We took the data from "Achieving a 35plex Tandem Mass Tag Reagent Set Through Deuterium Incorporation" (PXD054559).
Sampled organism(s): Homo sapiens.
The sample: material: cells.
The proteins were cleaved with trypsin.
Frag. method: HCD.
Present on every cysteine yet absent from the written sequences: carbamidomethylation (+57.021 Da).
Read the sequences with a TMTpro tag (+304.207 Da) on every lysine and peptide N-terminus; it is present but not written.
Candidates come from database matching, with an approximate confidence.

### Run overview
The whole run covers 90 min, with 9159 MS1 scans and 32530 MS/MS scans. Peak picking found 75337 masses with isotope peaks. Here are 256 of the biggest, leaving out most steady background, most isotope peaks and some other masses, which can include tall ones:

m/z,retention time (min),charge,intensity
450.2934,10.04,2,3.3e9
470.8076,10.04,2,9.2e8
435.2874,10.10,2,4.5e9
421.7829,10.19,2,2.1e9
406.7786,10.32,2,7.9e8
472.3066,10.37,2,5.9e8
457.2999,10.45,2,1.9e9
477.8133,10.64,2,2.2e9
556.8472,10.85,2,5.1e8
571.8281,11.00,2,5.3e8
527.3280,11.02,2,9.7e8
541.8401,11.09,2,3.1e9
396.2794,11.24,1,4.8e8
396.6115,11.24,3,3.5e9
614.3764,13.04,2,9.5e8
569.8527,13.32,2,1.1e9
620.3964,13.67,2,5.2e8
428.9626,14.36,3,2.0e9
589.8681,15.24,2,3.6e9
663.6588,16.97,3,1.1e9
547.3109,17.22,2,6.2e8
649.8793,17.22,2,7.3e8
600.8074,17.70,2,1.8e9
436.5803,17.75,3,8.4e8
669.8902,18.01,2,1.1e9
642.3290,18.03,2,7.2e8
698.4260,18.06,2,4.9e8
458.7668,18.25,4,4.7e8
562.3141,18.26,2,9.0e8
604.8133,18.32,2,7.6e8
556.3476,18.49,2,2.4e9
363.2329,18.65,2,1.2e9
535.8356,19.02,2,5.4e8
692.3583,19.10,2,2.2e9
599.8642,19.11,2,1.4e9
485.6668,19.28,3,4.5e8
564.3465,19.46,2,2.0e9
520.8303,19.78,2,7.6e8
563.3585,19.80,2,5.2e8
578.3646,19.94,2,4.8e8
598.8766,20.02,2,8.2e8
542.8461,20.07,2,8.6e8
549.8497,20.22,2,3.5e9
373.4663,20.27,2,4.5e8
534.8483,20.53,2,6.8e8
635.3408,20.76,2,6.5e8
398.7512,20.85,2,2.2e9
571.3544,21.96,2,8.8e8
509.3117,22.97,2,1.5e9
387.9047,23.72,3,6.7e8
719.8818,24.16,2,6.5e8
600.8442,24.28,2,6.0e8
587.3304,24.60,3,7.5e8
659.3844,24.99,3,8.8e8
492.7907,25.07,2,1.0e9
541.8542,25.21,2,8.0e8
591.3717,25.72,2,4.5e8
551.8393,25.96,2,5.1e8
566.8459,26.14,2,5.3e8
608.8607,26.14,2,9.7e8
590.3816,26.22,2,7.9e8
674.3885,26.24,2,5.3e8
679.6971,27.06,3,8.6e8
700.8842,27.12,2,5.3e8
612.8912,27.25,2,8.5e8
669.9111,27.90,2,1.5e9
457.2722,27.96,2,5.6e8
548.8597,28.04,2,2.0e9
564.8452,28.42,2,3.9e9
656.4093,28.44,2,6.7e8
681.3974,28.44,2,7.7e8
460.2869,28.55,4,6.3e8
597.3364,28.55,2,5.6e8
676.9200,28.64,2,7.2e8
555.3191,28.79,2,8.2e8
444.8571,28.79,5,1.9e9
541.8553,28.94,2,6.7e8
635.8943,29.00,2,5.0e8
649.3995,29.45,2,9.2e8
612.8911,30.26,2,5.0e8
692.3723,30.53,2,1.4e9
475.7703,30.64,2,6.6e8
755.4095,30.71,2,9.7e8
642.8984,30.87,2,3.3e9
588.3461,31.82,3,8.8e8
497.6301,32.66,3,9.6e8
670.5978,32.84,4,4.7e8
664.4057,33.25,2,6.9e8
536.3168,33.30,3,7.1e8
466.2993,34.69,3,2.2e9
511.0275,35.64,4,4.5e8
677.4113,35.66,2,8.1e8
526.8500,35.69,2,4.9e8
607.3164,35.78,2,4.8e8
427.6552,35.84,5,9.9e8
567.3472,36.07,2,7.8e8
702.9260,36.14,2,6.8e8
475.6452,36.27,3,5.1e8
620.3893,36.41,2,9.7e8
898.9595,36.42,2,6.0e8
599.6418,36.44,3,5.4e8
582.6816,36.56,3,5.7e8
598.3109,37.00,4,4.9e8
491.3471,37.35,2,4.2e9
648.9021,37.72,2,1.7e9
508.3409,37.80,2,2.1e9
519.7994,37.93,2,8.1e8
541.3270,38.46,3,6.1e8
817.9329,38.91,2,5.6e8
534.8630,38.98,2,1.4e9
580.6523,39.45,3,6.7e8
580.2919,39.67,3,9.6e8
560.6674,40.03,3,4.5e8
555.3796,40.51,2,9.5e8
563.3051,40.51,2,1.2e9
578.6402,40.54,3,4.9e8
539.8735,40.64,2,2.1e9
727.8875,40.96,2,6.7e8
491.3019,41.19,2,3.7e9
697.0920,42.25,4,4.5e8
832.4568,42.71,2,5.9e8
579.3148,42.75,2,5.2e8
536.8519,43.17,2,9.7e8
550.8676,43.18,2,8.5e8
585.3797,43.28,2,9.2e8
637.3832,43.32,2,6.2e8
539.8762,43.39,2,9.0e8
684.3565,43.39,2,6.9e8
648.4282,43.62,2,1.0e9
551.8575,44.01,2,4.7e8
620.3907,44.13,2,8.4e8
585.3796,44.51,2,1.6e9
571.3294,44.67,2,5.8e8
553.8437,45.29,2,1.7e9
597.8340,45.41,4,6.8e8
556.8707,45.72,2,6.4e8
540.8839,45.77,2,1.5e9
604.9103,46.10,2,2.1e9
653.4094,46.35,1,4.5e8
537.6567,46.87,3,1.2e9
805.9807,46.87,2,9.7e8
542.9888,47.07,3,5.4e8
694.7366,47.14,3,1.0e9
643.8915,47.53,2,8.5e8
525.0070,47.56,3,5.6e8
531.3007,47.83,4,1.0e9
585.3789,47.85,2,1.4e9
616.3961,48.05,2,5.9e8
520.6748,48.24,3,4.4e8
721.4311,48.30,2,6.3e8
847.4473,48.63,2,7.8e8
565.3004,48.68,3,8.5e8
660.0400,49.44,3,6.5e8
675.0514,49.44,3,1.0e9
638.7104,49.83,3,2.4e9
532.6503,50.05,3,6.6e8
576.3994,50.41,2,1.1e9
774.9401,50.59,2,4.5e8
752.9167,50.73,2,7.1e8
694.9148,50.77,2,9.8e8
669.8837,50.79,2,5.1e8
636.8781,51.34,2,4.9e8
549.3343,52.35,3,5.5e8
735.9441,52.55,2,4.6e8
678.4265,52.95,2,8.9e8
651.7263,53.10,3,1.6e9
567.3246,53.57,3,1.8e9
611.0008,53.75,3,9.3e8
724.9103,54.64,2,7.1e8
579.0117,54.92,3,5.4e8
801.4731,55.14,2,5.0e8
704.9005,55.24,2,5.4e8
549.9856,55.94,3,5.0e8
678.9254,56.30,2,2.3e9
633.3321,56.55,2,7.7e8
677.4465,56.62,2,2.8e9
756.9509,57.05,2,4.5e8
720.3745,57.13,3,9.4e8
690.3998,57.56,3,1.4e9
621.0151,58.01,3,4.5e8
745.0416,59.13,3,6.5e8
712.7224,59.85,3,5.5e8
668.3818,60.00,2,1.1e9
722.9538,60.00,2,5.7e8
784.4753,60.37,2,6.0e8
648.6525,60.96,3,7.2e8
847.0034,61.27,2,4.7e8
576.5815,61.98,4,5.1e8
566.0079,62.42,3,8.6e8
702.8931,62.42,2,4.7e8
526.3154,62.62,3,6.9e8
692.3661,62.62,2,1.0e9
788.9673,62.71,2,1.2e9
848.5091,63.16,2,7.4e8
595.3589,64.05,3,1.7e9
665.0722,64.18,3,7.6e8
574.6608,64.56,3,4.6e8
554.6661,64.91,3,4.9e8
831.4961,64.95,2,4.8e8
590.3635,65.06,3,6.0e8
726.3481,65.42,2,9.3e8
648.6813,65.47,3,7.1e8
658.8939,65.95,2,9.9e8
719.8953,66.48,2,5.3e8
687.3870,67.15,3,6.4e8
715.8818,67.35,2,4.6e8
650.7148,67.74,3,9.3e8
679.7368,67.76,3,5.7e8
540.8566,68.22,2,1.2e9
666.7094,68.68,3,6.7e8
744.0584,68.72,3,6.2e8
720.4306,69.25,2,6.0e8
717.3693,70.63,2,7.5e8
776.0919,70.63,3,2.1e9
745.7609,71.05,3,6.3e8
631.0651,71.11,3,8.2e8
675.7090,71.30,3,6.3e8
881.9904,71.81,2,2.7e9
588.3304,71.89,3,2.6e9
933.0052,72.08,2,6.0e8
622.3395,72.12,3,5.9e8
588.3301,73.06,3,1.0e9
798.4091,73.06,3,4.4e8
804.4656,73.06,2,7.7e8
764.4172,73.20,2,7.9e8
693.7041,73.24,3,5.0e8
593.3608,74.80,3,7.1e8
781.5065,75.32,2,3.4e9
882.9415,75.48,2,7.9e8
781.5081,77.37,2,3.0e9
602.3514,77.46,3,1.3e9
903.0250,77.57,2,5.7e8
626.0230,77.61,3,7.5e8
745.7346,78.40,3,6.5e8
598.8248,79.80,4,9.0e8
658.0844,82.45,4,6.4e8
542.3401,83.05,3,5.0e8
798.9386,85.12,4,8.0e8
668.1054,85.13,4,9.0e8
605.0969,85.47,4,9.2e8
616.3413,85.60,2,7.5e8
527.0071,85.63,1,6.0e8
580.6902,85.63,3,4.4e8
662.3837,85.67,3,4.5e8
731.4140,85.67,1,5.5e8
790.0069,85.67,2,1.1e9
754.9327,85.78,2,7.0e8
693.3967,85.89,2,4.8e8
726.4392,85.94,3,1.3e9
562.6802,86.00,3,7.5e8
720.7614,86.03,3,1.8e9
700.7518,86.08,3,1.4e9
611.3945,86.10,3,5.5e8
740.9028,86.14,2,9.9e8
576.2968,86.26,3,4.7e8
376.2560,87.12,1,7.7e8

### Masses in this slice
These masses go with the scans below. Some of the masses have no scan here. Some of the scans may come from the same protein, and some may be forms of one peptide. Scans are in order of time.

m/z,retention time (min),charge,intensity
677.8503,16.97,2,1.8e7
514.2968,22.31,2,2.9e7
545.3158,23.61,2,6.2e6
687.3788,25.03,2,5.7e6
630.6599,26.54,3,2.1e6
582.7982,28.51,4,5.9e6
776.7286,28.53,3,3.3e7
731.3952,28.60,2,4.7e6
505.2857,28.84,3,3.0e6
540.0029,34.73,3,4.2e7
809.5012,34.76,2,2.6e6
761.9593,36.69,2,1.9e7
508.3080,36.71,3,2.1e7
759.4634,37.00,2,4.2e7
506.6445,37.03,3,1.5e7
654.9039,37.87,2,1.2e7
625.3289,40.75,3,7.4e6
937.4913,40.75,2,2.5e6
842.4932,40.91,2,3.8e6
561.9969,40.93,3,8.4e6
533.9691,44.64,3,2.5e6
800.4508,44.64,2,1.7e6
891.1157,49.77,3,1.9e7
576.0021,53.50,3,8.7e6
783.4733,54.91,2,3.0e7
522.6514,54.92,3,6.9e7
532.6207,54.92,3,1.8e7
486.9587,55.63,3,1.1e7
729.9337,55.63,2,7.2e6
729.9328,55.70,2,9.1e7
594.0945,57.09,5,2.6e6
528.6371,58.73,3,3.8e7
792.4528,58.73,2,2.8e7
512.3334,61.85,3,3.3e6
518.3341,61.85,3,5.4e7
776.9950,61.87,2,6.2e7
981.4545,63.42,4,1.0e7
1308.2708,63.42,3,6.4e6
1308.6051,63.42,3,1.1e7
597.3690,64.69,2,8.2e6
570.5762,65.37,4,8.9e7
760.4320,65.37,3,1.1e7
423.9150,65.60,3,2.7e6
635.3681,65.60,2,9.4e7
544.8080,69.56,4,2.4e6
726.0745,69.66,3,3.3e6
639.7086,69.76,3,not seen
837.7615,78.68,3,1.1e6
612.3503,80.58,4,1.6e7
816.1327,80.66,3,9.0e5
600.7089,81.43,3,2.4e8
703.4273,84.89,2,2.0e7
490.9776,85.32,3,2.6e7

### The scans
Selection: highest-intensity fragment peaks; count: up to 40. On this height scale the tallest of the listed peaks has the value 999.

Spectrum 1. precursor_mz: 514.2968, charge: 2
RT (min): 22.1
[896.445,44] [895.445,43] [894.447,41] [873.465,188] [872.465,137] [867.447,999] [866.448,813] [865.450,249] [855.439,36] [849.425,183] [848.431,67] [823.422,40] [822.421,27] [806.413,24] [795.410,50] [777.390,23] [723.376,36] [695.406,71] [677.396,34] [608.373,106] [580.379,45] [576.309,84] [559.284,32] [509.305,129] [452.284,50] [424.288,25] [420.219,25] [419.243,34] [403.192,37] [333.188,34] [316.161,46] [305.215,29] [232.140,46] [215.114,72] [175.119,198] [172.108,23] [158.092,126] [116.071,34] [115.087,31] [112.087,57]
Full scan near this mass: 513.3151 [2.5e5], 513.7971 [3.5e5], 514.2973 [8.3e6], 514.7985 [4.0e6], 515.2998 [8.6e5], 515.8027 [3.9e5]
Likeliest peptide: FGVSTGR (firm, 99%)
Annotation: imm R-17 = 112.087 | y1-17 = 158.092 | y1 = 175.119 | y2-17 = 215.114 | y2 = 232.140 | whole tag = 305.215 | y3-17 = 316.161 | y3 = 333.188 | y4-17 = 403.192 | y4 = 420.219 | a1 = 424.288 | b1 = 452.284 | b2 = 509.305 | y6-17 = 559.284 | y6 = 576.309 | a3 = 580.379 | b3 = 608.373 | b4-18 = 677.396 | b4 = 695.406

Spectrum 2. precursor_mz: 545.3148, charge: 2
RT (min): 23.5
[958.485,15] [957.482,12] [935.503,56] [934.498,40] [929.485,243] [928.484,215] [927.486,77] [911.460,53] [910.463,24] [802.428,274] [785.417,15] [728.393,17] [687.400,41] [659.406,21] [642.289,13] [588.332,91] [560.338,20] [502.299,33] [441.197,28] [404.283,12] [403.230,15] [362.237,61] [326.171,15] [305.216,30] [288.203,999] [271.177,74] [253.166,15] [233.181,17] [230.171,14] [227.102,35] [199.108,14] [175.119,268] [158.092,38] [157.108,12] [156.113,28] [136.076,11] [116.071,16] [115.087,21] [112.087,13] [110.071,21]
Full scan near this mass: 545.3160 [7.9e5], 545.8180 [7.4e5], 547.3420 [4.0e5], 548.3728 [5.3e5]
Likeliest peptide: GPEVDIR (good, 95%)
Annotation: imm R-17 = 112.087 | y1-18 = 157.108 | y1-17 = 158.092 | y1 = 175.119 | internal-PE-28 = 199.108 | internal-PE = 227.102 | y2-17 = 271.177 | y2 = 288.203 | whole tag = 305.216 | internal-PEV = 326.171 | b1 = 362.237 | y3 = 403.230 | internal-PEVD = 441.197 | y4 = 502.299 | a3 = 560.338 | b3 = 588.332 | a4 = 659.406 | b4 = 687.400 | y6 = 728.393 | b5 = 802.428

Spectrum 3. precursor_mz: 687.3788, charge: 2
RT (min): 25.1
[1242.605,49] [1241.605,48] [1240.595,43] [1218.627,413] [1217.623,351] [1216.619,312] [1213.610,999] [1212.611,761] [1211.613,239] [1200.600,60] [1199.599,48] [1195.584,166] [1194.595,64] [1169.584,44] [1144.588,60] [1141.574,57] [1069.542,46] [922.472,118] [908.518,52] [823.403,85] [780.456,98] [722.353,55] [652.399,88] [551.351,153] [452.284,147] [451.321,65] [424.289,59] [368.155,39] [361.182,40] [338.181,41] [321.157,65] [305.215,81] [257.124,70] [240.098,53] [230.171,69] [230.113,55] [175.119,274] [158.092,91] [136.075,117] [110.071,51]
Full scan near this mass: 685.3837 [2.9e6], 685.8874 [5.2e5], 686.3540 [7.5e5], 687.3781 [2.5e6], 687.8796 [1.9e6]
Likeliest peptide: FVTQQQYR (firm, 99%)
Annotation: imm Y = 136.075 | y1-17 = 158.092 | y1 = 175.119 | whole tag = 305.215 | y2-17 = 321.157 | y2 = 338.181 | a1 = 424.289 | b1 = 452.284 | b2 = 551.351 | b3 = 652.399 | y5 = 722.353 | b4 = 780.456 | y6 = 823.403 | b5 = 908.518 | y7 = 922.472

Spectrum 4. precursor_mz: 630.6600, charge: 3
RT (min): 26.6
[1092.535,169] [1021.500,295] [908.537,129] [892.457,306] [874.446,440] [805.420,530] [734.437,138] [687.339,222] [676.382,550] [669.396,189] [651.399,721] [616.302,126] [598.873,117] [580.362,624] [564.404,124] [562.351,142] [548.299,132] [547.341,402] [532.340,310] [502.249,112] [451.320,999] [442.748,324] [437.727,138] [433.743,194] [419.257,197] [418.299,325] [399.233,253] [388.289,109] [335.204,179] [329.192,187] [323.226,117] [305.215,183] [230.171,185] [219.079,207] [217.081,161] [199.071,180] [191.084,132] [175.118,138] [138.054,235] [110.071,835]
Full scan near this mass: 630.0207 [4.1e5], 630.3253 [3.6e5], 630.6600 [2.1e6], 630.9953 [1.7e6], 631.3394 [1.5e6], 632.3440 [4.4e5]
Likeliest peptide: IEEESEAM[+15.9949]AEK (firm, 99%)
Annotation: internal-AM[+15.9949]-28 = 191.084 | internal-ES-18 = 199.071 | internal-ES = 217.081 | internal-AM[+15.9949] = 219.079 | whole tag = 305.215 | b1 = 418.299 | y1 = 451.320 | b2 = 547.341 | y2-18 = 562.351 | y2 = 580.362 | y3 = 651.399 | b3 = 676.382 | y4-64 = 734.437 | b4 = 805.420 | b5-18 = 874.446 | b5 = 892.457 | b6 = 1021.500 | b7 = 1092.535

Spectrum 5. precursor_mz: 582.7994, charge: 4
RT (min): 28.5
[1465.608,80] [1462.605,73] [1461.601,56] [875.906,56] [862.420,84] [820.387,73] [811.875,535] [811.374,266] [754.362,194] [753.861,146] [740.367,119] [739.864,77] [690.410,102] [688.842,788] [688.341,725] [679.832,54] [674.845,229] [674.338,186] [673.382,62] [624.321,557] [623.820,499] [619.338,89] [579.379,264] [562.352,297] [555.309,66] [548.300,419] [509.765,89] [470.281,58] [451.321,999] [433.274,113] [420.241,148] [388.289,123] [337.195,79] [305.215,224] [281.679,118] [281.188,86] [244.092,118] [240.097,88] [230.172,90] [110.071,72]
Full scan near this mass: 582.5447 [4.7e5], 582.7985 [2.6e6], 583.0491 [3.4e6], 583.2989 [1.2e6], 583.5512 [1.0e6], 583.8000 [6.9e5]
Likeliest peptide: QDAQDRLDEMDQQK (firm, 99%)
Annotation: internal-QD = 244.092 | y2-17^2 = 281.679 | whole tag = 305.215 | b1 = 433.274 | y1 = 451.321 | b6^2 = 509.765 | b2 = 548.300 | y2-17 = 562.352 | y2 = 579.379 | b3 = 619.338 | b8^2 = 623.820 | b8^2 isotope = 624.321 | b9-17^2 = 679.832 | b9^2 = 688.341 | b9^2 isotope = 688.842 | y3-17 = 690.410 | b10^2 = 753.861 | b10^2 isotope = 754.362 | b11^2 = 811.374 | b5 = 862.420

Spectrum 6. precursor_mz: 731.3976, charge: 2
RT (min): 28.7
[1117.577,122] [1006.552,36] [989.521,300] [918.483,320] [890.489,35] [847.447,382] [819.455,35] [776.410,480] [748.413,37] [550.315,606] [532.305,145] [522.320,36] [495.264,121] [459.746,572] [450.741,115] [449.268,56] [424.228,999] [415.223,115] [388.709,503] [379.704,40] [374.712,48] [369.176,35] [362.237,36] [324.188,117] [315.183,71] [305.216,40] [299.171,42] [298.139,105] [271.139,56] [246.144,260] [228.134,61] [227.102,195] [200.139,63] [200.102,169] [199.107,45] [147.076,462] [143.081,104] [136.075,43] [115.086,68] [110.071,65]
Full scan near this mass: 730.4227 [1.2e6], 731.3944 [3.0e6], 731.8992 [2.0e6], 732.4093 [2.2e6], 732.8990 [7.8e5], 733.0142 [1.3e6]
Likeliest peptide: GSTPEAAAQVVQ (firm, 99%)
Annotation: internal-AA-28 = 115.086 | internal-AA = 143.081 | y1 = 147.076 | internal-TP = 199.107 | internal-AQ = 200.102 | internal-PE = 227.102 | y2-18 = 228.134 | y2 = 246.144 | internal-AAQ = 271.139 | internal-PEA = 298.139 | internal-AQV = 299.171 | whole tag = 305.216 | b1 = 362.237 | internal-PEAA = 369.176 | b2 = 449.268 | a3 = 522.320 | b3-18 = 532.305 | b3 = 550.315 | a5 = 748.413 | b5 = 776.410 | a6 = 819.455 | b6 = 847.447 | a7 = 890.489 | b7 = 918.483 | b8 = 989.521 | b9 = 1117.577

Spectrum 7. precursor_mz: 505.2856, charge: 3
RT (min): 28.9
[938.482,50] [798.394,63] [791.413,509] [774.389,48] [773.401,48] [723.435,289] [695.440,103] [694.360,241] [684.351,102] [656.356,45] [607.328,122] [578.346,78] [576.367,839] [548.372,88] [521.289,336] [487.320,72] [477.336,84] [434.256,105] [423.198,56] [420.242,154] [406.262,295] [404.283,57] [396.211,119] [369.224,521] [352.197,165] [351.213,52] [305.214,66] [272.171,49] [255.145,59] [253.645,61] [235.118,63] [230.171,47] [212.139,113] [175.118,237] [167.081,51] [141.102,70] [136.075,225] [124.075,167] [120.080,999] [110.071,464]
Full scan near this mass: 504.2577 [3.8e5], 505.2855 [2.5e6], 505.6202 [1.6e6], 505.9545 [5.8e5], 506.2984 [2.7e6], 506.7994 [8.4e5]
Likeliest peptide: TVAFPSTHPPR (firm, 99%)
Annotation: imm H = 110.071 | imm F = 120.080 | y1 = 175.118 | internal-HP = 235.118 | y4^2 = 253.645 | y2-17 = 255.145 | y2 = 272.171 | whole tag = 305.214 | y3-18 = 351.213 | y3-17 = 352.197 | y3 = 369.224 | y7^2 = 396.211 | b1 = 406.262 | internal-PSTH = 423.198 | a2 = 477.336 | b2-18 = 487.320 | a3 = 548.372 | b3 = 576.367 | y5 = 607.328 | y6 = 694.360 | a4 = 695.440 | b4 = 723.435 | y7-18 = 773.401 | y7-17 = 774.389 | y7 = 791.413 | y8 = 938.482

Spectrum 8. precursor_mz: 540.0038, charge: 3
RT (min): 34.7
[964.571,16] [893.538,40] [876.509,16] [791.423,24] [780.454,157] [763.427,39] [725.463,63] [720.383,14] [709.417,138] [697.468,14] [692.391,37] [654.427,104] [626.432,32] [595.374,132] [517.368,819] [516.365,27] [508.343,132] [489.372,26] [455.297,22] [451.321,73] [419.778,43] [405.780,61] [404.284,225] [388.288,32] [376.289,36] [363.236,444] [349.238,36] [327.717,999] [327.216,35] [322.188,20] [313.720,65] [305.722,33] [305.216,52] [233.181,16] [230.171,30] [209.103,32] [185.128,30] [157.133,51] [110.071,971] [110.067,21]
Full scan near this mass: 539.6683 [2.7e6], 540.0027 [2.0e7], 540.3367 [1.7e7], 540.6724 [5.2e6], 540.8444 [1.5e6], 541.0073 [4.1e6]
Likeliest peptide: VIHAIANSGK (firm, 99%)
Annotation: imm H = 110.071 | internal-AI-28 = 157.133 | internal-AI = 185.128 | internal-HA = 209.103 | whole tag = 305.216 | internal-IHA = 322.188 | b3^2 = 327.717 | b4^2 = 363.236 | a1 = 376.289 | b1 = 404.284 | b5^2 = 419.778 | y1 = 451.321 | b6^2 = 455.297 | a2 = 489.372 | y2 = 508.343 | b2 = 517.368 | y3 = 595.374 | a3 = 626.432 | b3 = 654.427 | y4-17 = 692.391 | a4 = 697.468 | y4 = 709.417 | b4 = 725.463 | y5-17 = 763.427 | y5 = 780.454 | y6-17 = 876.509 | y6 = 893.538 | y7 = 964.571

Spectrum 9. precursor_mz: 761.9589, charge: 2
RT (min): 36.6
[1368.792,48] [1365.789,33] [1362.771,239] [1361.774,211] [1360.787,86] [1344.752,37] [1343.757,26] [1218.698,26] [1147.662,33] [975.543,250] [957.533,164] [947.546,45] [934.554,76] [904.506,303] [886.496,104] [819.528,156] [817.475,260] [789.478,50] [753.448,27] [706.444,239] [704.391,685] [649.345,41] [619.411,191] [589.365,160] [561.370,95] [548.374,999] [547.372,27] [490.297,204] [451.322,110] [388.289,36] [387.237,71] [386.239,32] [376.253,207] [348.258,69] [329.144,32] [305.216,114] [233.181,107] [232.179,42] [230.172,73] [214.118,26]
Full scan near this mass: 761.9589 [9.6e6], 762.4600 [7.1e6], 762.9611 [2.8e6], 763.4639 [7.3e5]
Likeliest peptide: ANVDISAPK (firm, 99%)
Annotation: internal-NV = 214.118 | whole tag = 305.216 | internal-NVD = 329.144 | a1 = 348.258 | b1 = 376.253 | y1 = 451.322 | b2 = 490.297 | y2 = 548.374 | a3 = 561.370 | b3 = 589.365 | y3 = 619.411 | b4 = 704.391 | y4 = 706.444 | p-17^2 = 753.448 | a5 = 789.478 | b5 = 817.475 | y5 = 819.528 | b6-18 = 886.496 | b6 = 904.506 | y6 = 934.554 | a7 = 947.546 | b7-18 = 957.533 | b7 = 975.543 | y8 = 1147.662

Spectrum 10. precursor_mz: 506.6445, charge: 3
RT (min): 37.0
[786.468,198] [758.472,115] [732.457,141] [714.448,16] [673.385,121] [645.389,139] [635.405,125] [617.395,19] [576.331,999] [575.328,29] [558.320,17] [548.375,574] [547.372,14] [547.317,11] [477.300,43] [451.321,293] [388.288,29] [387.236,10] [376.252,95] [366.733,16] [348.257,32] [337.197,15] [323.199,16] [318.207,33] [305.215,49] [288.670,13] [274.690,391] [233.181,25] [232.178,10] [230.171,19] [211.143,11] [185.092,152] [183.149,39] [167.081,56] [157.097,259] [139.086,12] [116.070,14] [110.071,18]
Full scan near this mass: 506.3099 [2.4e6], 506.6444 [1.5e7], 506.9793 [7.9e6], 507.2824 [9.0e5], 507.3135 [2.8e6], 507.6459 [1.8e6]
Likeliest peptide: AEAPLPSPK (firm, 99%)
Annotation: internal-PS-28 = 157.097 | internal-PS-18 = 167.081 | internal-PL-28 = 183.149 | internal-PS = 185.092 | internal-PL = 211.143 | y2^2 = 274.690 | whole tag = 305.215 | y3^2 = 318.207 | a1 = 348.257 | y4^2 = 366.733 | b1 = 376.252 | y1 = 451.321 | a2 = 477.300 | y2 = 548.375 | b3-18 = 558.320 | b3 = 576.331 | y3-18 = 617.395 | y3 = 635.405 | a4 = 645.389 | b4 = 673.385 | y4-18 = 714.448 | y4 = 732.457 | a5 = 758.472 | b5 = 786.468

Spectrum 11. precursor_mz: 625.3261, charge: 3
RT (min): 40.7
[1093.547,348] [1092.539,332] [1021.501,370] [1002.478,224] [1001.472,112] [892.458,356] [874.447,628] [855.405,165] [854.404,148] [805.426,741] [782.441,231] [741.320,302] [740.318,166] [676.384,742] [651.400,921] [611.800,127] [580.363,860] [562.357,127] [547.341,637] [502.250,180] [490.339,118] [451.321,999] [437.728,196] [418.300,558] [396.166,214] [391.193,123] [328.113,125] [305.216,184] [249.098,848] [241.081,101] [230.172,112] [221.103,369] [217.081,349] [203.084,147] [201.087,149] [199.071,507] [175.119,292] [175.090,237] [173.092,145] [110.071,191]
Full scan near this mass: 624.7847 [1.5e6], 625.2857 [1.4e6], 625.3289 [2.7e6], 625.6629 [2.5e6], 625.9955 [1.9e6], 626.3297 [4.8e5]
Compared with scan 4, this peptide measures about 16.00 Da lighter. The peaks in common include that scan's b3, b4, b5, b6, b7, y1, y2 and y3.
Likeliest peptide: IEEESEAMAEK (firm, 99%)
Annotation: internal-EA-28 = 173.092 | internal-AM-28 = 175.090 | internal-ES-18 = 199.071 | internal-EA = 201.087 | internal-AM = 203.084 | internal-ES = 217.081 | whole tag = 305.216 | b1 = 418.300 | y1 = 451.321 | b2 = 547.341 | y2-18 = 562.357 | y2 = 580.363 | y3 = 651.400 | b3 = 676.384 | y4 = 782.441 | b4 = 805.426 | b5-18 = 874.447 | b5 = 892.458 | b6 = 1021.501 | b7 = 1092.539 | b7 isotope = 1093.547

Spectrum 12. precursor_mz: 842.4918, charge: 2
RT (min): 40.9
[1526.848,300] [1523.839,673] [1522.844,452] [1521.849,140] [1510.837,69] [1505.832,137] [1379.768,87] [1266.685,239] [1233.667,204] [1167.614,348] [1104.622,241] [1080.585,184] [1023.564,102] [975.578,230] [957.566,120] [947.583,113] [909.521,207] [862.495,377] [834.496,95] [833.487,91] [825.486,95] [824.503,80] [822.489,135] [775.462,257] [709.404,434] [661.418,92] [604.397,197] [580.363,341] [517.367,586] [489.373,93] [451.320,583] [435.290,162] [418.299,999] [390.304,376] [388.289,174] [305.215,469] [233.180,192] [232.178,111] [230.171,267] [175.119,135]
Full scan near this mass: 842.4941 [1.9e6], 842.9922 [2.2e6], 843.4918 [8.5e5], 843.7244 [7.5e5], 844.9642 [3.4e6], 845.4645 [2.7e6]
Likeliest peptide: LVSGNSIEEK (firm, 99%)
Annotation: whole tag = 305.215 | a1 = 390.304 | b1 = 418.299 | y1 = 451.320 | a2 = 489.373 | b2 = 517.367 | y2 = 580.363 | b3 = 604.397 | b4 = 661.418 | y3 = 709.404 | b5 = 775.462 | y4 = 822.489 | p-18^2 = 833.487 | a6 = 834.496 | b6 = 862.495 | y5 = 909.521 | a7 = 947.583 | b7-18 = 957.566 | b7 = 975.578 | y6 = 1023.564 | y7 = 1080.585 | b8 = 1104.622 | y8 = 1167.614 | b9 = 1233.667 | y9 = 1266.685

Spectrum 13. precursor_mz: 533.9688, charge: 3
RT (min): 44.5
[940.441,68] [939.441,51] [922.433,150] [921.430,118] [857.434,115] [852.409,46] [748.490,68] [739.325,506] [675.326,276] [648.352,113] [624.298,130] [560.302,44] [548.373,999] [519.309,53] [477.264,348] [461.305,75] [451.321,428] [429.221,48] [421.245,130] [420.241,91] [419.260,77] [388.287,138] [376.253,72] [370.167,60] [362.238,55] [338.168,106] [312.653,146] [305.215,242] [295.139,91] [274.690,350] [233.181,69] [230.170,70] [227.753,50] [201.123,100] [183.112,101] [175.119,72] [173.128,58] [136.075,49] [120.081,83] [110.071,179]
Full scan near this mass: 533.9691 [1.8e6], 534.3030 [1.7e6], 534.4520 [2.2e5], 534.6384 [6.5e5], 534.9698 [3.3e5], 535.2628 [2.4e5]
Likeliest peptide: GDM[+15.9949]DISLPK (firm, 99%)
Annotation: internal-IS-28 = 173.128 | internal-IS-18 = 183.112 | internal-IS = 201.123 | y2^2 = 274.690 | whole tag = 305.215 | b1 = 362.238 | y1 = 451.321 | b2 = 477.264 | y2 = 548.373 | b3-64 = 560.302 | b3 = 624.298 | b4-64 = 675.326 | b4 = 739.325 | y4 = 748.490 | b5 = 852.409 | b6-18 = 921.430 | b6 = 939.441

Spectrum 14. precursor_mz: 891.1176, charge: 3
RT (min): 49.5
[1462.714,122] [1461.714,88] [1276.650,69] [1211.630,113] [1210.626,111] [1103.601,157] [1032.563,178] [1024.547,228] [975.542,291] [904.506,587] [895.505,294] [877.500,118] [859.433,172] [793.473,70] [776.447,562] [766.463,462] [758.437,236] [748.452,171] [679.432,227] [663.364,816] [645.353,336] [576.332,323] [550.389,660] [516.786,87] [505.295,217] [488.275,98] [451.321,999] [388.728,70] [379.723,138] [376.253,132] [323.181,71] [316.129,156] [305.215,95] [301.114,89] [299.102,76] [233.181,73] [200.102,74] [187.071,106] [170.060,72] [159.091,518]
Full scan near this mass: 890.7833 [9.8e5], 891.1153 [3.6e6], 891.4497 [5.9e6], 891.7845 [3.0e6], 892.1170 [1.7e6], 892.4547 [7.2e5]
Likeliest peptide: AEASIQAGAGDGEWEESEVK (firm, 99%)
Annotation: imm W = 159.091 | internal-GE = 187.071 | internal-QA = 200.102 | internal-GAGD = 301.114 | whole tag = 305.215 | internal-EW = 316.129 | b1 = 376.253 | y1 = 451.321 | b2 = 505.295 | y2 = 550.389 | b3 = 576.332 | b4-18 = 645.353 | b4 = 663.364 | y3 = 679.432 | y4-18 = 748.452 | b5-18 = 758.437 | y4 = 766.463 | b5 = 776.447 | y5-18 = 877.500 | y5 = 895.505 | b6 = 904.506 | b7 = 975.542 | y6 = 1024.547 | b8 = 1032.563 | b9 = 1103.601 | y7 = 1210.626 | y7 isotope = 1211.630 | b13 = 1461.714 | b13 isotope = 1462.714

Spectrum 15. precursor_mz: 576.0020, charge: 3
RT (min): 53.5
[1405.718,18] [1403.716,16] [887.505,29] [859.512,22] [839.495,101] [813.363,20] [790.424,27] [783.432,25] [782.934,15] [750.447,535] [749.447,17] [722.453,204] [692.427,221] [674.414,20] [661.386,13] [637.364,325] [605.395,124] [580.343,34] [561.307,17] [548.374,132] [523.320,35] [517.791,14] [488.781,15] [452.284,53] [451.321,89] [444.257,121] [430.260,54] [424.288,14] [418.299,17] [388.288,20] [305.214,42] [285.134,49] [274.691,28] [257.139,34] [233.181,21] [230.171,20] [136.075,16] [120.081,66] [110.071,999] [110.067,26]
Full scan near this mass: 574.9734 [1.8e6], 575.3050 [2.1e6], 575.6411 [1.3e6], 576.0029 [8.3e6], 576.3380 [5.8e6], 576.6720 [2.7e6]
Likeliest peptide: FAGGLHFSGPK (firm, 99%)
Annotation: imm H = 110.071 | imm F = 120.081 | internal-HF-28 = 257.139 | y2^2 = 274.691 | internal-HF = 285.134 | whole tag = 305.214 | a1 = 424.288 | b6^2 = 444.257 | y1 = 451.321 | b1 = 452.284 | y6^2 = 488.781 | b7^2 = 517.791 | b2 = 523.320 | y2 = 548.374 | b8^2 = 561.307 | b3 = 580.343 | y3 = 605.395 | b4 = 637.364 | y4-18 = 674.414 | y4 = 692.427 | a5 = 722.453 | b5 = 750.447 | y5 = 839.495 | a6 = 859.512 | b6 = 887.505

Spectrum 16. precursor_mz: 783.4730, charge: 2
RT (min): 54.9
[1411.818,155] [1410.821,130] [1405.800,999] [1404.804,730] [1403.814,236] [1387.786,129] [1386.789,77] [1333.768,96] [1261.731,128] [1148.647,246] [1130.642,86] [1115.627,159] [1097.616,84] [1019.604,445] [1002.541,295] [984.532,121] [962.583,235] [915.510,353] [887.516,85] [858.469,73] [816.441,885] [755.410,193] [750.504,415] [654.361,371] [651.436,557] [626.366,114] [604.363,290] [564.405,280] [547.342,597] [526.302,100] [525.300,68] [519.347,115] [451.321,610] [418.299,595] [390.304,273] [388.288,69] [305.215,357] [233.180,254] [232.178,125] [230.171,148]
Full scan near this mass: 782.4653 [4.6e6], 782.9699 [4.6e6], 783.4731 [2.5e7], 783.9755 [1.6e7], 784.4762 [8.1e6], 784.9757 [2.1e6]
Likeliest peptide: LEGPDVSLK (firm, 99%)
Annotation: whole tag = 305.215 | a1 = 390.304 | b1 = 418.299 | y1 = 451.321 | a2 = 519.347 | b2 = 547.342 | y2 = 564.405 | b3 = 604.363 | y3 = 651.436 | y4 = 750.504 | b5 = 816.441 | a6 = 887.516 | b6 = 915.510 | y6 = 962.583 | b7-18 = 984.532 | b7 = 1002.541 | y7 = 1019.604 | b8-18 = 1097.616 | b8 = 1115.627 | y8-18 = 1130.642 | y8 = 1148.647

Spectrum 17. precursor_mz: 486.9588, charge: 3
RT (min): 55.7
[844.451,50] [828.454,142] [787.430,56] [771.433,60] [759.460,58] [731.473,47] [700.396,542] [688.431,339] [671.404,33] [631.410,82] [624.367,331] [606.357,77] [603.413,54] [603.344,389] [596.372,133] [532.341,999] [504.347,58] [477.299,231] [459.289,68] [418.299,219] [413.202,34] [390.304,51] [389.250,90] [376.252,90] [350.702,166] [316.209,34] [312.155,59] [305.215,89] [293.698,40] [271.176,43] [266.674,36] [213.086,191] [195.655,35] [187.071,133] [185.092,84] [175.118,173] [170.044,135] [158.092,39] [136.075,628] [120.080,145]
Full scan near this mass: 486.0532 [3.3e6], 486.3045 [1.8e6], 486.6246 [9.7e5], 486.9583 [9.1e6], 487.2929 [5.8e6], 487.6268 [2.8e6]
Likeliest peptide: LNVGAPDVTLR (firm, 99%)
Annotation: y1-17 = 158.092 | y1 = 175.118 | internal-PD-28 = 185.092 | internal-PD = 213.086 | y2-17 = 271.176 | whole tag = 305.215 | internal-PDV = 312.155 | y6^2 = 350.702 | y3 = 389.250 | a1 = 390.304 | internal-PDVT = 413.202 | b1 = 418.299 | a2 = 504.347 | b2 = 532.341 | y5 = 603.344 | a3 = 603.413 | b3 = 631.410 | b4-17 = 671.404 | b4 = 688.431 | y6 = 700.396 | a5 = 731.473 | b5 = 759.460 | y7 = 771.433 | y8 = 828.454

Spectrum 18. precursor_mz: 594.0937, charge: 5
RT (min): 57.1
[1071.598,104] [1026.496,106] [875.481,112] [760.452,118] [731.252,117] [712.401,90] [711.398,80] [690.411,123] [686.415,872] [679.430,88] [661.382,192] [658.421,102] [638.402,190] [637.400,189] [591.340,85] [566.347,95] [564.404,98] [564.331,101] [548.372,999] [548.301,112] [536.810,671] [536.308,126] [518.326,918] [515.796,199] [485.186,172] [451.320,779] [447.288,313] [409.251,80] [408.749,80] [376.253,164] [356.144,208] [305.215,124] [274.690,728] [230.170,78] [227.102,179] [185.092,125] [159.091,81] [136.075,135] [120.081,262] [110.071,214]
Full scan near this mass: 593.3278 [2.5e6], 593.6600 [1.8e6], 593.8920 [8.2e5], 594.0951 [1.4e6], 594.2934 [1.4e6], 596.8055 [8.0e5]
Likeliest peptide: AAAPAPEEEMDECEQALAAEPK with an M+1 precursor (good, 90%)
Annotation: internal-PE = 227.102 | y2^2 = 274.690 | whole tag = 305.215 | internal-PEE = 356.144 | b1 = 376.253 | b2 = 447.288 | y1 = 451.320 | internal-PEEE = 485.186 | b3 = 518.326 | y2 = 548.372 | a5 = 658.421 | b5 = 686.415 | internal-PEEEMD = 731.252

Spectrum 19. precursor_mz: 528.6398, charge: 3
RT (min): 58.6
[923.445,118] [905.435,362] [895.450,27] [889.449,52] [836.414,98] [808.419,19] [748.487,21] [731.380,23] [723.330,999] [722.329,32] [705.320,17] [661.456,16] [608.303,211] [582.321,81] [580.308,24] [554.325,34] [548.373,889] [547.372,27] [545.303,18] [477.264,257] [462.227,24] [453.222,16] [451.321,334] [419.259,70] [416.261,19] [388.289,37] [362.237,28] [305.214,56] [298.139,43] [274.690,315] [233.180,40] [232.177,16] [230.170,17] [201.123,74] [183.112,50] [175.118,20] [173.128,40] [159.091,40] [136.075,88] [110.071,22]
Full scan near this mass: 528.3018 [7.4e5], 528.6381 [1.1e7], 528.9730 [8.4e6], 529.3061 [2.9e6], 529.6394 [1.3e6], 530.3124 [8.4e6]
Relative to scan 13, this peptide measures about 15.99 Da lighter. Shared peaks include that scan's b1, b2, y1, y2, y2^2 and y4. Moved by the same mass: that scan's b3 to 608.303, b4 to 723.330, b5 to 836.414, b6 to 923.445.
Likeliest peptide: GDMDISLPK (good, 90%)
Annotation: internal-IS-28 = 173.128 | internal-IS-18 = 183.112 | internal-IS = 201.123 | y2^2 = 274.690 | whole tag = 305.214 | b1 = 362.237 | y1 = 451.321 | b2 = 477.264 | y2 = 548.373 | y7^2 = 554.325 | a3 = 580.308 | b3 = 608.303 | y3 = 661.456 | b4-18 = 705.320 | b4 = 723.330 | y4 = 748.487 | a5 = 808.419 | b5 = 836.414 | a6 = 895.450 | b6-18 = 905.435 | b6 = 923.445

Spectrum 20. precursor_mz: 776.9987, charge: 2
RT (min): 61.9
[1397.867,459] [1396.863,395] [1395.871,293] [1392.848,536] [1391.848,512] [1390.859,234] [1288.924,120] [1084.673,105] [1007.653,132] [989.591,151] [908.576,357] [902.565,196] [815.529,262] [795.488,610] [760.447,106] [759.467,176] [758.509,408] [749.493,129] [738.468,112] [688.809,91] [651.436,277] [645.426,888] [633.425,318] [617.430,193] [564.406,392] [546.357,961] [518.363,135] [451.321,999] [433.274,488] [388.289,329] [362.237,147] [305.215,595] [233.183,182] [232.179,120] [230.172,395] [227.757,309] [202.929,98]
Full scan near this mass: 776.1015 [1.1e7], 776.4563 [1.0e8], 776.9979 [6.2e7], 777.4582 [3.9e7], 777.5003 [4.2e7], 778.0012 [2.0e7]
Likeliest peptide: GALVLGSSLK (firm, 99%)
Annotation: whole tag = 305.215 | b1 = 362.237 | b2 = 433.274 | y1 = 451.321 | a3 = 518.363 | b3 = 546.357 | y2 = 564.406 | a4 = 617.430 | y3-18 = 633.425 | b4 = 645.426 | y3 = 651.436 | y4 = 738.468 | b5 = 758.509 | y5 = 795.488 | b6 = 815.529 | b7 = 902.565 | y6 = 908.576 | b8 = 989.591 | b9-18 = 1084.673

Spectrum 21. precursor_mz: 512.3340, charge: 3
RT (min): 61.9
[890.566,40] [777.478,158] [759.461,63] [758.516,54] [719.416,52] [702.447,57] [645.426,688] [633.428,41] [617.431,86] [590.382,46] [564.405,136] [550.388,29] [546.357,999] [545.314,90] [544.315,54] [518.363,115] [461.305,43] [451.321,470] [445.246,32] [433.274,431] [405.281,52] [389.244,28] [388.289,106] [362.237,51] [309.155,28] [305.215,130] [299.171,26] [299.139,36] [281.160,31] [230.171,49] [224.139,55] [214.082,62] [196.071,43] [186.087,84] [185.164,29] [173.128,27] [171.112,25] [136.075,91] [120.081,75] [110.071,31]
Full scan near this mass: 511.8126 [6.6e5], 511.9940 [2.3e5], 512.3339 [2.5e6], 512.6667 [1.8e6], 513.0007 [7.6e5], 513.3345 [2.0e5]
Compared with scan 20, the neutral mass is about 18.00 Da lighter. Recurring here: scan 20's b1, b2, b3, b4, b5, y1 and y2. Shifted by that mass: scan 20's y3 to 633.428, y5 to 777.478, y6 to 890.566.
Likeliest peptide: GALVLGSS[-18.0106]LK (fair, 80%) or GALVLGS[-18.0106]SLK (speculative, 10%)
Localization is not certain.
Annotation, assuming the first: internal-LG = 171.112 | internal-GSS[-18.0106]-18 = 196.071 | internal-GSS[-18.0106] = 214.082 | whole tag = 305.215 | b1 = 362.237 | y5^2 = 389.244 | a2 = 405.281 | b2 = 433.274 | y1 = 451.321 | a3 = 518.363 | b3 = 546.357 | y2 = 564.405 | a4 = 617.431 | y3 = 633.428 | b4 = 645.426 | y4-18 = 702.447 | b5 = 758.516 | y5 = 777.478 | y6 = 890.566

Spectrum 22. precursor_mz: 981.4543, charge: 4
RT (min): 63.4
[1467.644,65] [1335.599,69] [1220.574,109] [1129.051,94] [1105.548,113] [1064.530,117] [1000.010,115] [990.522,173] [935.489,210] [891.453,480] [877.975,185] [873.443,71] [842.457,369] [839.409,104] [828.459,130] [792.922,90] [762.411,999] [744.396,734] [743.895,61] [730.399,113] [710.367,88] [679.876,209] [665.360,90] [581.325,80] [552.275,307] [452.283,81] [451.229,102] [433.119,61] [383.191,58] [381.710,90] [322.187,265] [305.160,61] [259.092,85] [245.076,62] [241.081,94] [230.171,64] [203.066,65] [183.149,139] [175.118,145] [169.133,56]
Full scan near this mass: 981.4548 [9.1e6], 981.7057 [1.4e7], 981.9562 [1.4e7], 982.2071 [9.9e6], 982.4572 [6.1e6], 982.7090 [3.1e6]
Likeliest peptide: FEEESKEPVADEEEEDSDDDVEPITEFR (firm, 99%)
Annotation: y1 = 175.118 | internal-DS = 203.066 | internal-EE-18 = 241.081 | internal-DE = 245.076 | internal-EE = 259.092 | y2-17 = 305.160 | y2 = 322.187 | y6^2 = 381.710 | internal-PVAD = 383.191 | internal-DSDD = 433.119 | y3 = 451.229 | b1 = 452.283 | y4 = 552.275 | b2 = 581.325 | y5 = 665.360 | b6^2 = 679.876 | b3 = 710.367 | b7^2 = 744.396 | y6 = 762.411 | b8^2 = 792.922 | b4 = 839.409 | b9^2 = 842.457 | y7-18 = 873.443 | b10^2 = 877.975 | y7 = 891.453 | b11^2 = 935.489 | y8 = 990.522 | b12^2 = 1000.010 | b13^2 = 1064.530 | y9 = 1105.548 | b14^2 = 1129.051 | y10 = 1220.574 | y11 = 1335.599

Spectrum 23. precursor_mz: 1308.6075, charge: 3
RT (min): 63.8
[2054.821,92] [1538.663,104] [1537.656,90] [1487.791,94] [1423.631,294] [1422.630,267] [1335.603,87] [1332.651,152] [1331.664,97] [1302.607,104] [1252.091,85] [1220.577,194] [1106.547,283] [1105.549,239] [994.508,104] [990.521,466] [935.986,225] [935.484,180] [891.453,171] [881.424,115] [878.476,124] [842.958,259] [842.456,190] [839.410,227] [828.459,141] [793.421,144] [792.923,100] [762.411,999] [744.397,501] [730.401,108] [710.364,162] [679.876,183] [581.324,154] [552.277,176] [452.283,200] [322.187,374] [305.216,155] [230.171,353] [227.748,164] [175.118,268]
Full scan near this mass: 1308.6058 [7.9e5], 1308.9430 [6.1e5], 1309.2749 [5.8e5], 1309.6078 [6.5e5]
Likeliest peptide: FEEESKEPVADEEEEDSDDDVEPITEFR with an M+1 precursor (firm, 99%)
Annotation: y1 = 175.118 | whole tag = 305.216 | y2 = 322.187 | b1 = 452.283 | y4 = 552.277 | b2 = 581.324 | b6^2 = 679.876 | b3 = 710.364 | b7^2 = 744.397 | y6 = 762.411 | b8^2 = 792.923 | b8^2 isotope = 793.421 | b4 = 839.410 | b9^2 = 842.456 | b9^2 isotope = 842.958 | y7 = 891.453 | b11^2 = 935.484 | b11^2 isotope = 935.986 | y8 = 990.521 | y9 = 1105.549 | y9 isotope = 1106.547 | y10 = 1220.577 | p-17^3 = 1302.607 | y11 = 1335.603 | y12 = 1422.630 | y12 isotope = 1423.631 | b7 = 1487.791 | y13 = 1537.656 | y13 isotope = 1538.663

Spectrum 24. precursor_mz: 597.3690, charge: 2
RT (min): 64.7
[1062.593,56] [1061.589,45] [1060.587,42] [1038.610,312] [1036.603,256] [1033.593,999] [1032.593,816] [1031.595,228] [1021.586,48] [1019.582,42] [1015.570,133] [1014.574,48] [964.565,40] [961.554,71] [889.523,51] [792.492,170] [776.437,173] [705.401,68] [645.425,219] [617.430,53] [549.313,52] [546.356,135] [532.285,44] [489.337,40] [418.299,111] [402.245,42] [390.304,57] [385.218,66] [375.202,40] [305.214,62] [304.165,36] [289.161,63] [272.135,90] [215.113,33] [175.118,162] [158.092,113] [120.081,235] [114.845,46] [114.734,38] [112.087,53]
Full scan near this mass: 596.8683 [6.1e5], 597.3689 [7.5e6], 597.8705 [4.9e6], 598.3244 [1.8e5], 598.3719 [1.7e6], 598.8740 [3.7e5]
Likeliest peptide: LAGVFLGGR (firm, 99%)
Annotation: imm R-17 = 112.087 | imm F = 120.081 | y1-17 = 158.092 | y1 = 175.118 | y2-17 = 215.113 | y3-17 = 272.135 | y3 = 289.161 | internal-GVF = 304.165 | whole tag = 305.214 | internal-AGVF = 375.202 | y4-17 = 385.218 | a1 = 390.304 | y4 = 402.245 | b1 = 418.299 | b2 = 489.337 | y5-17 = 532.285 | b3 = 546.356 | y5 = 549.313 | a4 = 617.430 | b4 = 645.425 | y7 = 705.401 | y8 = 776.437 | b5 = 792.492

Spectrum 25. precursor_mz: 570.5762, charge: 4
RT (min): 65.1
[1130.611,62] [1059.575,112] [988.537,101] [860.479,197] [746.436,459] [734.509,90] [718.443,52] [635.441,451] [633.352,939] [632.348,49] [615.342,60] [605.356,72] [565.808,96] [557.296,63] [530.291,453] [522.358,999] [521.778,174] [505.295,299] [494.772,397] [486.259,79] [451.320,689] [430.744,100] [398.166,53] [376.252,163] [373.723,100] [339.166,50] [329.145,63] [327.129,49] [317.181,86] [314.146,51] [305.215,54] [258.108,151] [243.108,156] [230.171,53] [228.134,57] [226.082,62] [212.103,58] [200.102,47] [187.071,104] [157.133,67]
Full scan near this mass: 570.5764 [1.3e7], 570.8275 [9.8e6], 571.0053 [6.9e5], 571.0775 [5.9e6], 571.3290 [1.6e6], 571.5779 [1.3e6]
Likeliest peptide: AEQINQAAGEASAVLAK (firm, 99%)
Annotation: internal-GE = 187.071 | internal-QA = 200.102 | internal-IN = 228.134 | internal-NQ = 243.108 | internal-EQ = 258.108 | whole tag = 305.215 | internal-NQA = 314.146 | internal-AAGE = 329.145 | b1 = 376.252 | y1 = 451.320 | b2 = 505.295 | y2 = 522.358 | a3 = 605.356 | b3-18 = 615.342 | b3 = 633.352 | y3 = 635.441 | a4 = 718.443 | y4 = 734.509 | b4 = 746.436 | b5 = 860.479 | b6 = 988.537 | b7 = 1059.575 | b8 = 1130.611

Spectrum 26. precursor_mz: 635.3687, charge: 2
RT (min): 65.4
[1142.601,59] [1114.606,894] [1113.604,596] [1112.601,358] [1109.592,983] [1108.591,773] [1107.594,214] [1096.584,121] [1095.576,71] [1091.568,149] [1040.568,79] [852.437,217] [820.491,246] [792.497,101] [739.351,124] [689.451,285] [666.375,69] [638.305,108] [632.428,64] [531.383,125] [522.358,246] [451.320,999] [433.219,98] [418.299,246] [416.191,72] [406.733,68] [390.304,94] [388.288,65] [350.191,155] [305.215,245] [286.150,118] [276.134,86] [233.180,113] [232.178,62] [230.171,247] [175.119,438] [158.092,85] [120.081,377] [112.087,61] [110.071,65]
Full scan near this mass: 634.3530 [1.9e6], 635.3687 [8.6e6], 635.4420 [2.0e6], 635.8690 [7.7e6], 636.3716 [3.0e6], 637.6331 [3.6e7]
Likeliest peptide: LITGMFQR (firm, 99%)
Annotation: imm R-17 = 112.087 | imm F = 120.081 | y1-17 = 158.092 | y1 = 175.119 | y2-17 = 286.150 | whole tag = 305.215 | a1 = 390.304 | b1 = 418.299 | y3-17 = 433.219 | b2 = 531.383 | b3 = 632.428 | y5 = 638.305 | b4 = 689.451 | y6 = 739.351 | a5 = 792.497 | b5 = 820.491 | y7 = 852.437

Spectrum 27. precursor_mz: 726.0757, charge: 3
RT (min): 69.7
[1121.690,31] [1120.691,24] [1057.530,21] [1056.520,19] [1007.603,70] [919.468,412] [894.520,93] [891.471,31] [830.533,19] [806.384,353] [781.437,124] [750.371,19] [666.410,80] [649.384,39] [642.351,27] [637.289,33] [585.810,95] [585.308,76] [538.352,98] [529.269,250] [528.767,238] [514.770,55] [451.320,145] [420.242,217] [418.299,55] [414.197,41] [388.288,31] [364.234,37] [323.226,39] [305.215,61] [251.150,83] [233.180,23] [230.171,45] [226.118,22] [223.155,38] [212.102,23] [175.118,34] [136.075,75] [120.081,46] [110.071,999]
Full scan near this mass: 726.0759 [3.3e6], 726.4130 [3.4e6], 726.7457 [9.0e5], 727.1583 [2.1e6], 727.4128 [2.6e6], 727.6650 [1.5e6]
Likeliest peptide: DPSSDLHLLLDQSK (firm, 99%)
Annotation: imm H = 110.071 | internal-LH-28 = 223.155 | internal-LH = 251.150 | whole tag = 305.215 | internal-LHL = 364.234 | b1 = 420.242 | y1 = 451.320 | b7^2 = 528.767 | b7^2 isotope = 529.269 | y2 = 538.352 | b8^2 = 585.308 | b8^2 isotope = 585.810 | internal-PSSDLH = 637.289 | y3-17 = 649.384 | y3 = 666.410 | y4 = 781.437 | b5 = 806.384 | a6 = 891.471 | y5 = 894.520 | b6 = 919.468 | y6 = 1007.603 | b7 = 1056.520 | b7 isotope = 1057.530 | y7 = 1120.691 | y7 isotope = 1121.690

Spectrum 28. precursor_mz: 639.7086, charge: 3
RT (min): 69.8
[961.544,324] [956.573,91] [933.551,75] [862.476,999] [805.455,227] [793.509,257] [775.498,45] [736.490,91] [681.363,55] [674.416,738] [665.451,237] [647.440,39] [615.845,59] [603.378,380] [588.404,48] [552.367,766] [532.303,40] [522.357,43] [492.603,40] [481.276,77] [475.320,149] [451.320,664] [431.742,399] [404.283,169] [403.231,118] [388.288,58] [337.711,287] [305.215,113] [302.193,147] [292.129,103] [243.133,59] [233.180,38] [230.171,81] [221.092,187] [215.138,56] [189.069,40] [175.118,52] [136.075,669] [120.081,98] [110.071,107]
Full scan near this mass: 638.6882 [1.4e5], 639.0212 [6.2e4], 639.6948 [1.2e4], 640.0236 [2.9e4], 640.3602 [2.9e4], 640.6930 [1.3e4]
Likeliest peptide: VAQAMGVYGALTK (firm, 99%)
Annotation: imm Y = 136.075 | internal-MG = 189.069 | internal-LT = 215.138 | internal-YG = 221.092 | internal-YGA = 292.129 | whole tag = 305.215 | b1 = 404.283 | y1 = 451.320 | b2 = 475.320 | y2 = 552.367 | b3 = 603.378 | y3-18 = 647.440 | y3 = 665.451 | b4 = 674.416 | y4 = 736.490 | y5-18 = 775.498 | y5 = 793.509 | b5 = 805.455 | b6 = 862.476 | a7 = 933.551 | y6 = 956.573 | b7 = 961.544

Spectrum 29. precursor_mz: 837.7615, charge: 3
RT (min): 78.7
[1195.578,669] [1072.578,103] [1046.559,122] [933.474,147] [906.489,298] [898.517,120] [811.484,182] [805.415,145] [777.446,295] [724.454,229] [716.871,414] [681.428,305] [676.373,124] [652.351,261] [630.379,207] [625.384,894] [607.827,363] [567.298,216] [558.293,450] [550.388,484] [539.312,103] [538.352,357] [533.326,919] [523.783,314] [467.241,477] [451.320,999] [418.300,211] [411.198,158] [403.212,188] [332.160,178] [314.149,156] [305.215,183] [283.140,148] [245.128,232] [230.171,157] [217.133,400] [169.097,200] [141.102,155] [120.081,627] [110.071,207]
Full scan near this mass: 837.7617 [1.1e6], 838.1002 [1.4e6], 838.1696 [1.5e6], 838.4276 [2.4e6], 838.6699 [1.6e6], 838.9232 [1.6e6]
Likeliest peptide: LDPFESSDPFSSSSVSSK (firm, 99%)
Annotation: imm F = 120.081 | internal-PF-28 = 217.133 | internal-PF = 245.128 | whole tag = 305.215 | internal-PFS-18 = 314.149 | internal-PFS = 332.160 | b1 = 418.300 | y1 = 451.320 | b2 = 533.326 | y2 = 538.352 | y3 = 625.384 | b3 = 630.379 | y4 = 724.454 | b4 = 777.446 | y5 = 811.484 | y6 = 898.517 | b5 = 906.489 | y8 = 1072.578 | b8 = 1195.578

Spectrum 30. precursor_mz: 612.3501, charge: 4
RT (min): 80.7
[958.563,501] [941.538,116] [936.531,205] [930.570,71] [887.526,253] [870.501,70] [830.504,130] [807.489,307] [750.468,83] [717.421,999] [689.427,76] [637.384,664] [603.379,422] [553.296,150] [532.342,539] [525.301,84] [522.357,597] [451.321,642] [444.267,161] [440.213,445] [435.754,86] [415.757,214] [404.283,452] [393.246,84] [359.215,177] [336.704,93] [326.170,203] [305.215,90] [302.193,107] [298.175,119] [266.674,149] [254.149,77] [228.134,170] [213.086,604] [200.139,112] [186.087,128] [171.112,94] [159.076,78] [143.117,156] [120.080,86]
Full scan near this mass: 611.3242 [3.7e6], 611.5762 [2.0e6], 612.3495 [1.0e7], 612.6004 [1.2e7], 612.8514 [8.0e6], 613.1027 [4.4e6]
Likeliest peptide: VQANLGAPDINIEGLDAK (firm, 99%)
Annotation: internal-LG-28 = 143.117 | internal-LG = 171.112 | internal-AN = 186.087 | internal-NL-28 = 200.139 | internal-PD = 213.086 | internal-NL = 228.134 | whole tag = 305.215 | internal-PDI = 326.170 | b1 = 404.283 | internal-PDIN = 440.213 | y1 = 451.321 | y2 = 522.357 | b2 = 532.342 | internal-PDINI = 553.296 | b3 = 603.379 | y3 = 637.384 | a4 = 689.427 | b4 = 717.421 | y4 = 750.468 | y5 = 807.489 | b5 = 830.504 | b6-17 = 870.501 | b6 = 887.526 | a7 = 930.570 | y6 = 936.531 | b7-17 = 941.538 | b7 = 958.563

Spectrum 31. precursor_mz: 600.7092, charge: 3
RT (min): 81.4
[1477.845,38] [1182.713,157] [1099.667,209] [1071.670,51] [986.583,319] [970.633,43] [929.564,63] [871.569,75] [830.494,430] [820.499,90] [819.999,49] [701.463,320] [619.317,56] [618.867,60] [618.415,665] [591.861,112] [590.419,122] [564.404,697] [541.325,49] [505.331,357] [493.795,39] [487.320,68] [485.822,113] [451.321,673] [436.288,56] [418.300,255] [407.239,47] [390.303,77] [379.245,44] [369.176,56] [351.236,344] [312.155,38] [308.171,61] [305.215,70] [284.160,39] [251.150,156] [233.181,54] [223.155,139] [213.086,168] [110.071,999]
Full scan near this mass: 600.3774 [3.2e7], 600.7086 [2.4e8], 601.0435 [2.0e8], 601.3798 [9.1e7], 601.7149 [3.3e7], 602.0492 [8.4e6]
Likeliest peptide: ISIPDVGLHLK (good, 90%)
Annotation: imm H = 110.071 | internal-PD = 213.086 | internal-LH-28 = 223.155 | internal-LH = 251.150 | whole tag = 305.215 | internal-GLH = 308.171 | internal-PDV = 312.155 | y3^2 = 351.236 | internal-PDVG = 369.176 | a1 = 390.303 | internal-VGLH = 407.239 | b1 = 418.300 | y5^2 = 436.288 | y1 = 451.321 | y6^2 = 485.822 | b2-18 = 487.320 | b2 = 505.331 | y2 = 564.404 | a3 = 590.419 | y8^2 = 591.861 | b3 = 618.415 | b9^2 = 618.867 | internal-PDVGLH = 619.317 | y3 = 701.463 | b5 = 830.494 | y5 = 871.569 | b6 = 929.564 | y6 = 970.633 | b7 = 986.583 | a8 = 1071.670 | b8 = 1099.667 | y8 = 1182.713

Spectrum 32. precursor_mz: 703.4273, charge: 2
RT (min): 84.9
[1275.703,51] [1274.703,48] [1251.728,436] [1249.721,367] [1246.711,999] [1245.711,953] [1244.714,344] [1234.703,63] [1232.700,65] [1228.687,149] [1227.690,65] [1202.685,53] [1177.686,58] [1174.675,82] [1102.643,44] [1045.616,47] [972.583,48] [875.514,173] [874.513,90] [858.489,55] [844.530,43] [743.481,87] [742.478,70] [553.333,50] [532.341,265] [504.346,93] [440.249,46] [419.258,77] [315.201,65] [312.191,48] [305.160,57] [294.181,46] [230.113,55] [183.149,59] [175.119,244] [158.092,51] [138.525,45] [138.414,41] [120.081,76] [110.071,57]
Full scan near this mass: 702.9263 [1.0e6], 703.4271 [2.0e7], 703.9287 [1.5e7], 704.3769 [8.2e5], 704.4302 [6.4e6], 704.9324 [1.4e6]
Likeliest peptide: GGLPITQLFR (good, 90%)
Annotation: imm F = 120.081 | y1-17 = 158.092 | y1 = 175.119 | y2-17 = 305.160 | b2 = 419.258 | a3 = 504.346 | b3 = 532.341 | b5 = 742.478 | y7 = 874.513

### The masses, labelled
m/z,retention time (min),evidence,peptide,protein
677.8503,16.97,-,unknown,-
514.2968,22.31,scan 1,FGVSTGR,AHNAK
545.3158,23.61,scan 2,GPEVDIR,AHNAK
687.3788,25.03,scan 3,FVTQQQYR,ZNF451
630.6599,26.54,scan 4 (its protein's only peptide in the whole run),IEEESEAM[+15.9949]AEK,VPS37C (rests on one peptide)
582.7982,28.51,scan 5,QDAQDRLDEMDQQK,EPS15L1
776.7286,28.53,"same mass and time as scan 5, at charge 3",QDAQDRLDEMDQQK,EPS15L1
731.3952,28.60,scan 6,GSTPEAAAQVVQ,EEF1G
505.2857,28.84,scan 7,TVAFPSTHPPR,EP400
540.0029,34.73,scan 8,VIHAIANSGK,PARN
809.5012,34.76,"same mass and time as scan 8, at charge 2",VIHAIANSGK,PARN
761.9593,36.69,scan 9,ANVDISAPK,AHNAK
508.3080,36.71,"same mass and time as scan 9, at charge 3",ANVDISAPK,AHNAK
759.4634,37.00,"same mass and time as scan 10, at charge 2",AEAPLPSPK,AHNAK
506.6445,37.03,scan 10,AEAPLPSPK,AHNAK
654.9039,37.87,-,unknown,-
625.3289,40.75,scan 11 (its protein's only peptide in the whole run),IEEESEAMAEK,VPS37C (rests on one peptide)
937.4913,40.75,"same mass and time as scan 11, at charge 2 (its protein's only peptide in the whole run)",IEEESEAMAEK,VPS37C (rests on one peptide)
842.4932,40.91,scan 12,LVSGNSIEEK,EP400
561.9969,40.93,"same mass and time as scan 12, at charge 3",LVSGNSIEEK,EP400
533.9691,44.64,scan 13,GDM[+15.9949]DISLPK,AHNAK
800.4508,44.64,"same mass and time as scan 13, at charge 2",GDM[+15.9949]DISLPK,AHNAK
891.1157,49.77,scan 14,AEASIQAGAGDGEWEESEVK,AHNAK
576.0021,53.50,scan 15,FAGGLHFSGPK,AHNAK
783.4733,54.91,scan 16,LEGPDVSLK,AHNAK
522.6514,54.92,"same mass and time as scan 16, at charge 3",LEGPDVSLK,AHNAK
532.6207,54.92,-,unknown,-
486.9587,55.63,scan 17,LNVGAPDVTLR,AHNAK
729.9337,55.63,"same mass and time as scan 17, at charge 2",LNVGAPDVTLR,AHNAK
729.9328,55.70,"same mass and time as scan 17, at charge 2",LNVGAPDVTLR,AHNAK
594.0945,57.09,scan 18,AAAPAPEEEMDECEQALAAEPK with an M+1 precursor,EEF1G
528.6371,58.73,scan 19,GDMDISLPK,AHNAK
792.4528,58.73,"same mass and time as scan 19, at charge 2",GDMDISLPK,AHNAK
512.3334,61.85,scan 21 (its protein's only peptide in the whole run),GALVLGSS[-18.0106]LK (site uncertain),GYG1 (rests on one peptide)
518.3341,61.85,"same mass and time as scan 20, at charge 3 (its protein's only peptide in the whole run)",GALVLGSSLK,GYG1 (rests on one peptide)
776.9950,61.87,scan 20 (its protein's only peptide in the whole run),GALVLGSSLK,GYG1 (rests on one peptide)
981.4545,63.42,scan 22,FEEESKEPVADEEEEDSDDDVEPITEFR,CLNS1A
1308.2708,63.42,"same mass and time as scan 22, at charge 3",FEEESKEPVADEEEEDSDDDVEPITEFR,CLNS1A
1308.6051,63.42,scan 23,FEEESKEPVADEEEEDSDDDVEPITEFR with an M+1 precursor,CLNS1A
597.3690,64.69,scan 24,LAGVFLGGR,TEX30
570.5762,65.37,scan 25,AEQINQAAGEASAVLAK,STOML2
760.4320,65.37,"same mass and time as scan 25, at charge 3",AEQINQAAGEASAVLAK,STOML2
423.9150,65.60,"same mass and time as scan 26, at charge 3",LITGMFQR,EEF1G
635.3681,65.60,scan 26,LITGMFQR,EEF1G
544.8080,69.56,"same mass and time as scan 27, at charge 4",DPSSDLHLLLDQSK,ZNF451
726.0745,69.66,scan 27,DPSSDLHLLLDQSK,ZNF451
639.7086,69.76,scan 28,VAQAMGVYGALTK,STOML2
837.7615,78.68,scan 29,LDPFESSDPFSSSSVSSK,EPS15L1
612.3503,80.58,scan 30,VQANLGAPDINIEGLDAK,AHNAK
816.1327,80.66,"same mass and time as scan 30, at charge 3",VQANLGAPDINIEGLDAK,AHNAK
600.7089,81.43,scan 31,ISIPDVGLHLK,AHNAK
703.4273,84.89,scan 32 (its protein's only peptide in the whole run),GGLPITQLFR,AP1G2 (rests on one peptide)
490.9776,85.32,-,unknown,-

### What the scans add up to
- Scans 1, 2, 9, 10, 13, 14, 15, 16, 17, 19, 30 and 31: 11 peptides of Neuroblast differentiation-associated protein AHNAK (AHNAK, Q09666). These scans cover residues 314-320, 1025-1033, 1451-1461, 2994-3000, 4609-4617, 5104-5112, 5164-5181, 5273-5281, 5356-5366, 5613-5623 and 5687-5706 of its 5890 residues.
- Scans 3 and 27: 2 peptides of E3 SUMO-protein ligase ZNF451 (ZNF451, Q9Y4E5). These scans cover residues 221-228 and 410-423 of its 1061 residues.
- Scans 5 and 29: 2 peptides of Epidermal growth factor receptor substrate 15-like 1 (EPS15L1, Q9UBC2). These scans cover residues 443-456 and 702-719 of its 864 residues.
- Scans 6, 18 and 26: 3 peptides of Elongation factor 1-gamma (EEF1G, P26641). These scans cover residues 86-97, 254-275 and 341-348 of its 437 residues.
- Scans 7 and 12: 2 peptides of E1A-binding protein p400 (EP400, Q96L91). These scans cover residues 1477-1487 and 2021-2030 of its 3159 residues.
- Scans 25 and 28: 2 peptides of Stomatin-like protein 2, mitochondrial (STOML2, Q9UJZ1). These scans cover residues 234-250 and 309-321 of its 356 residues.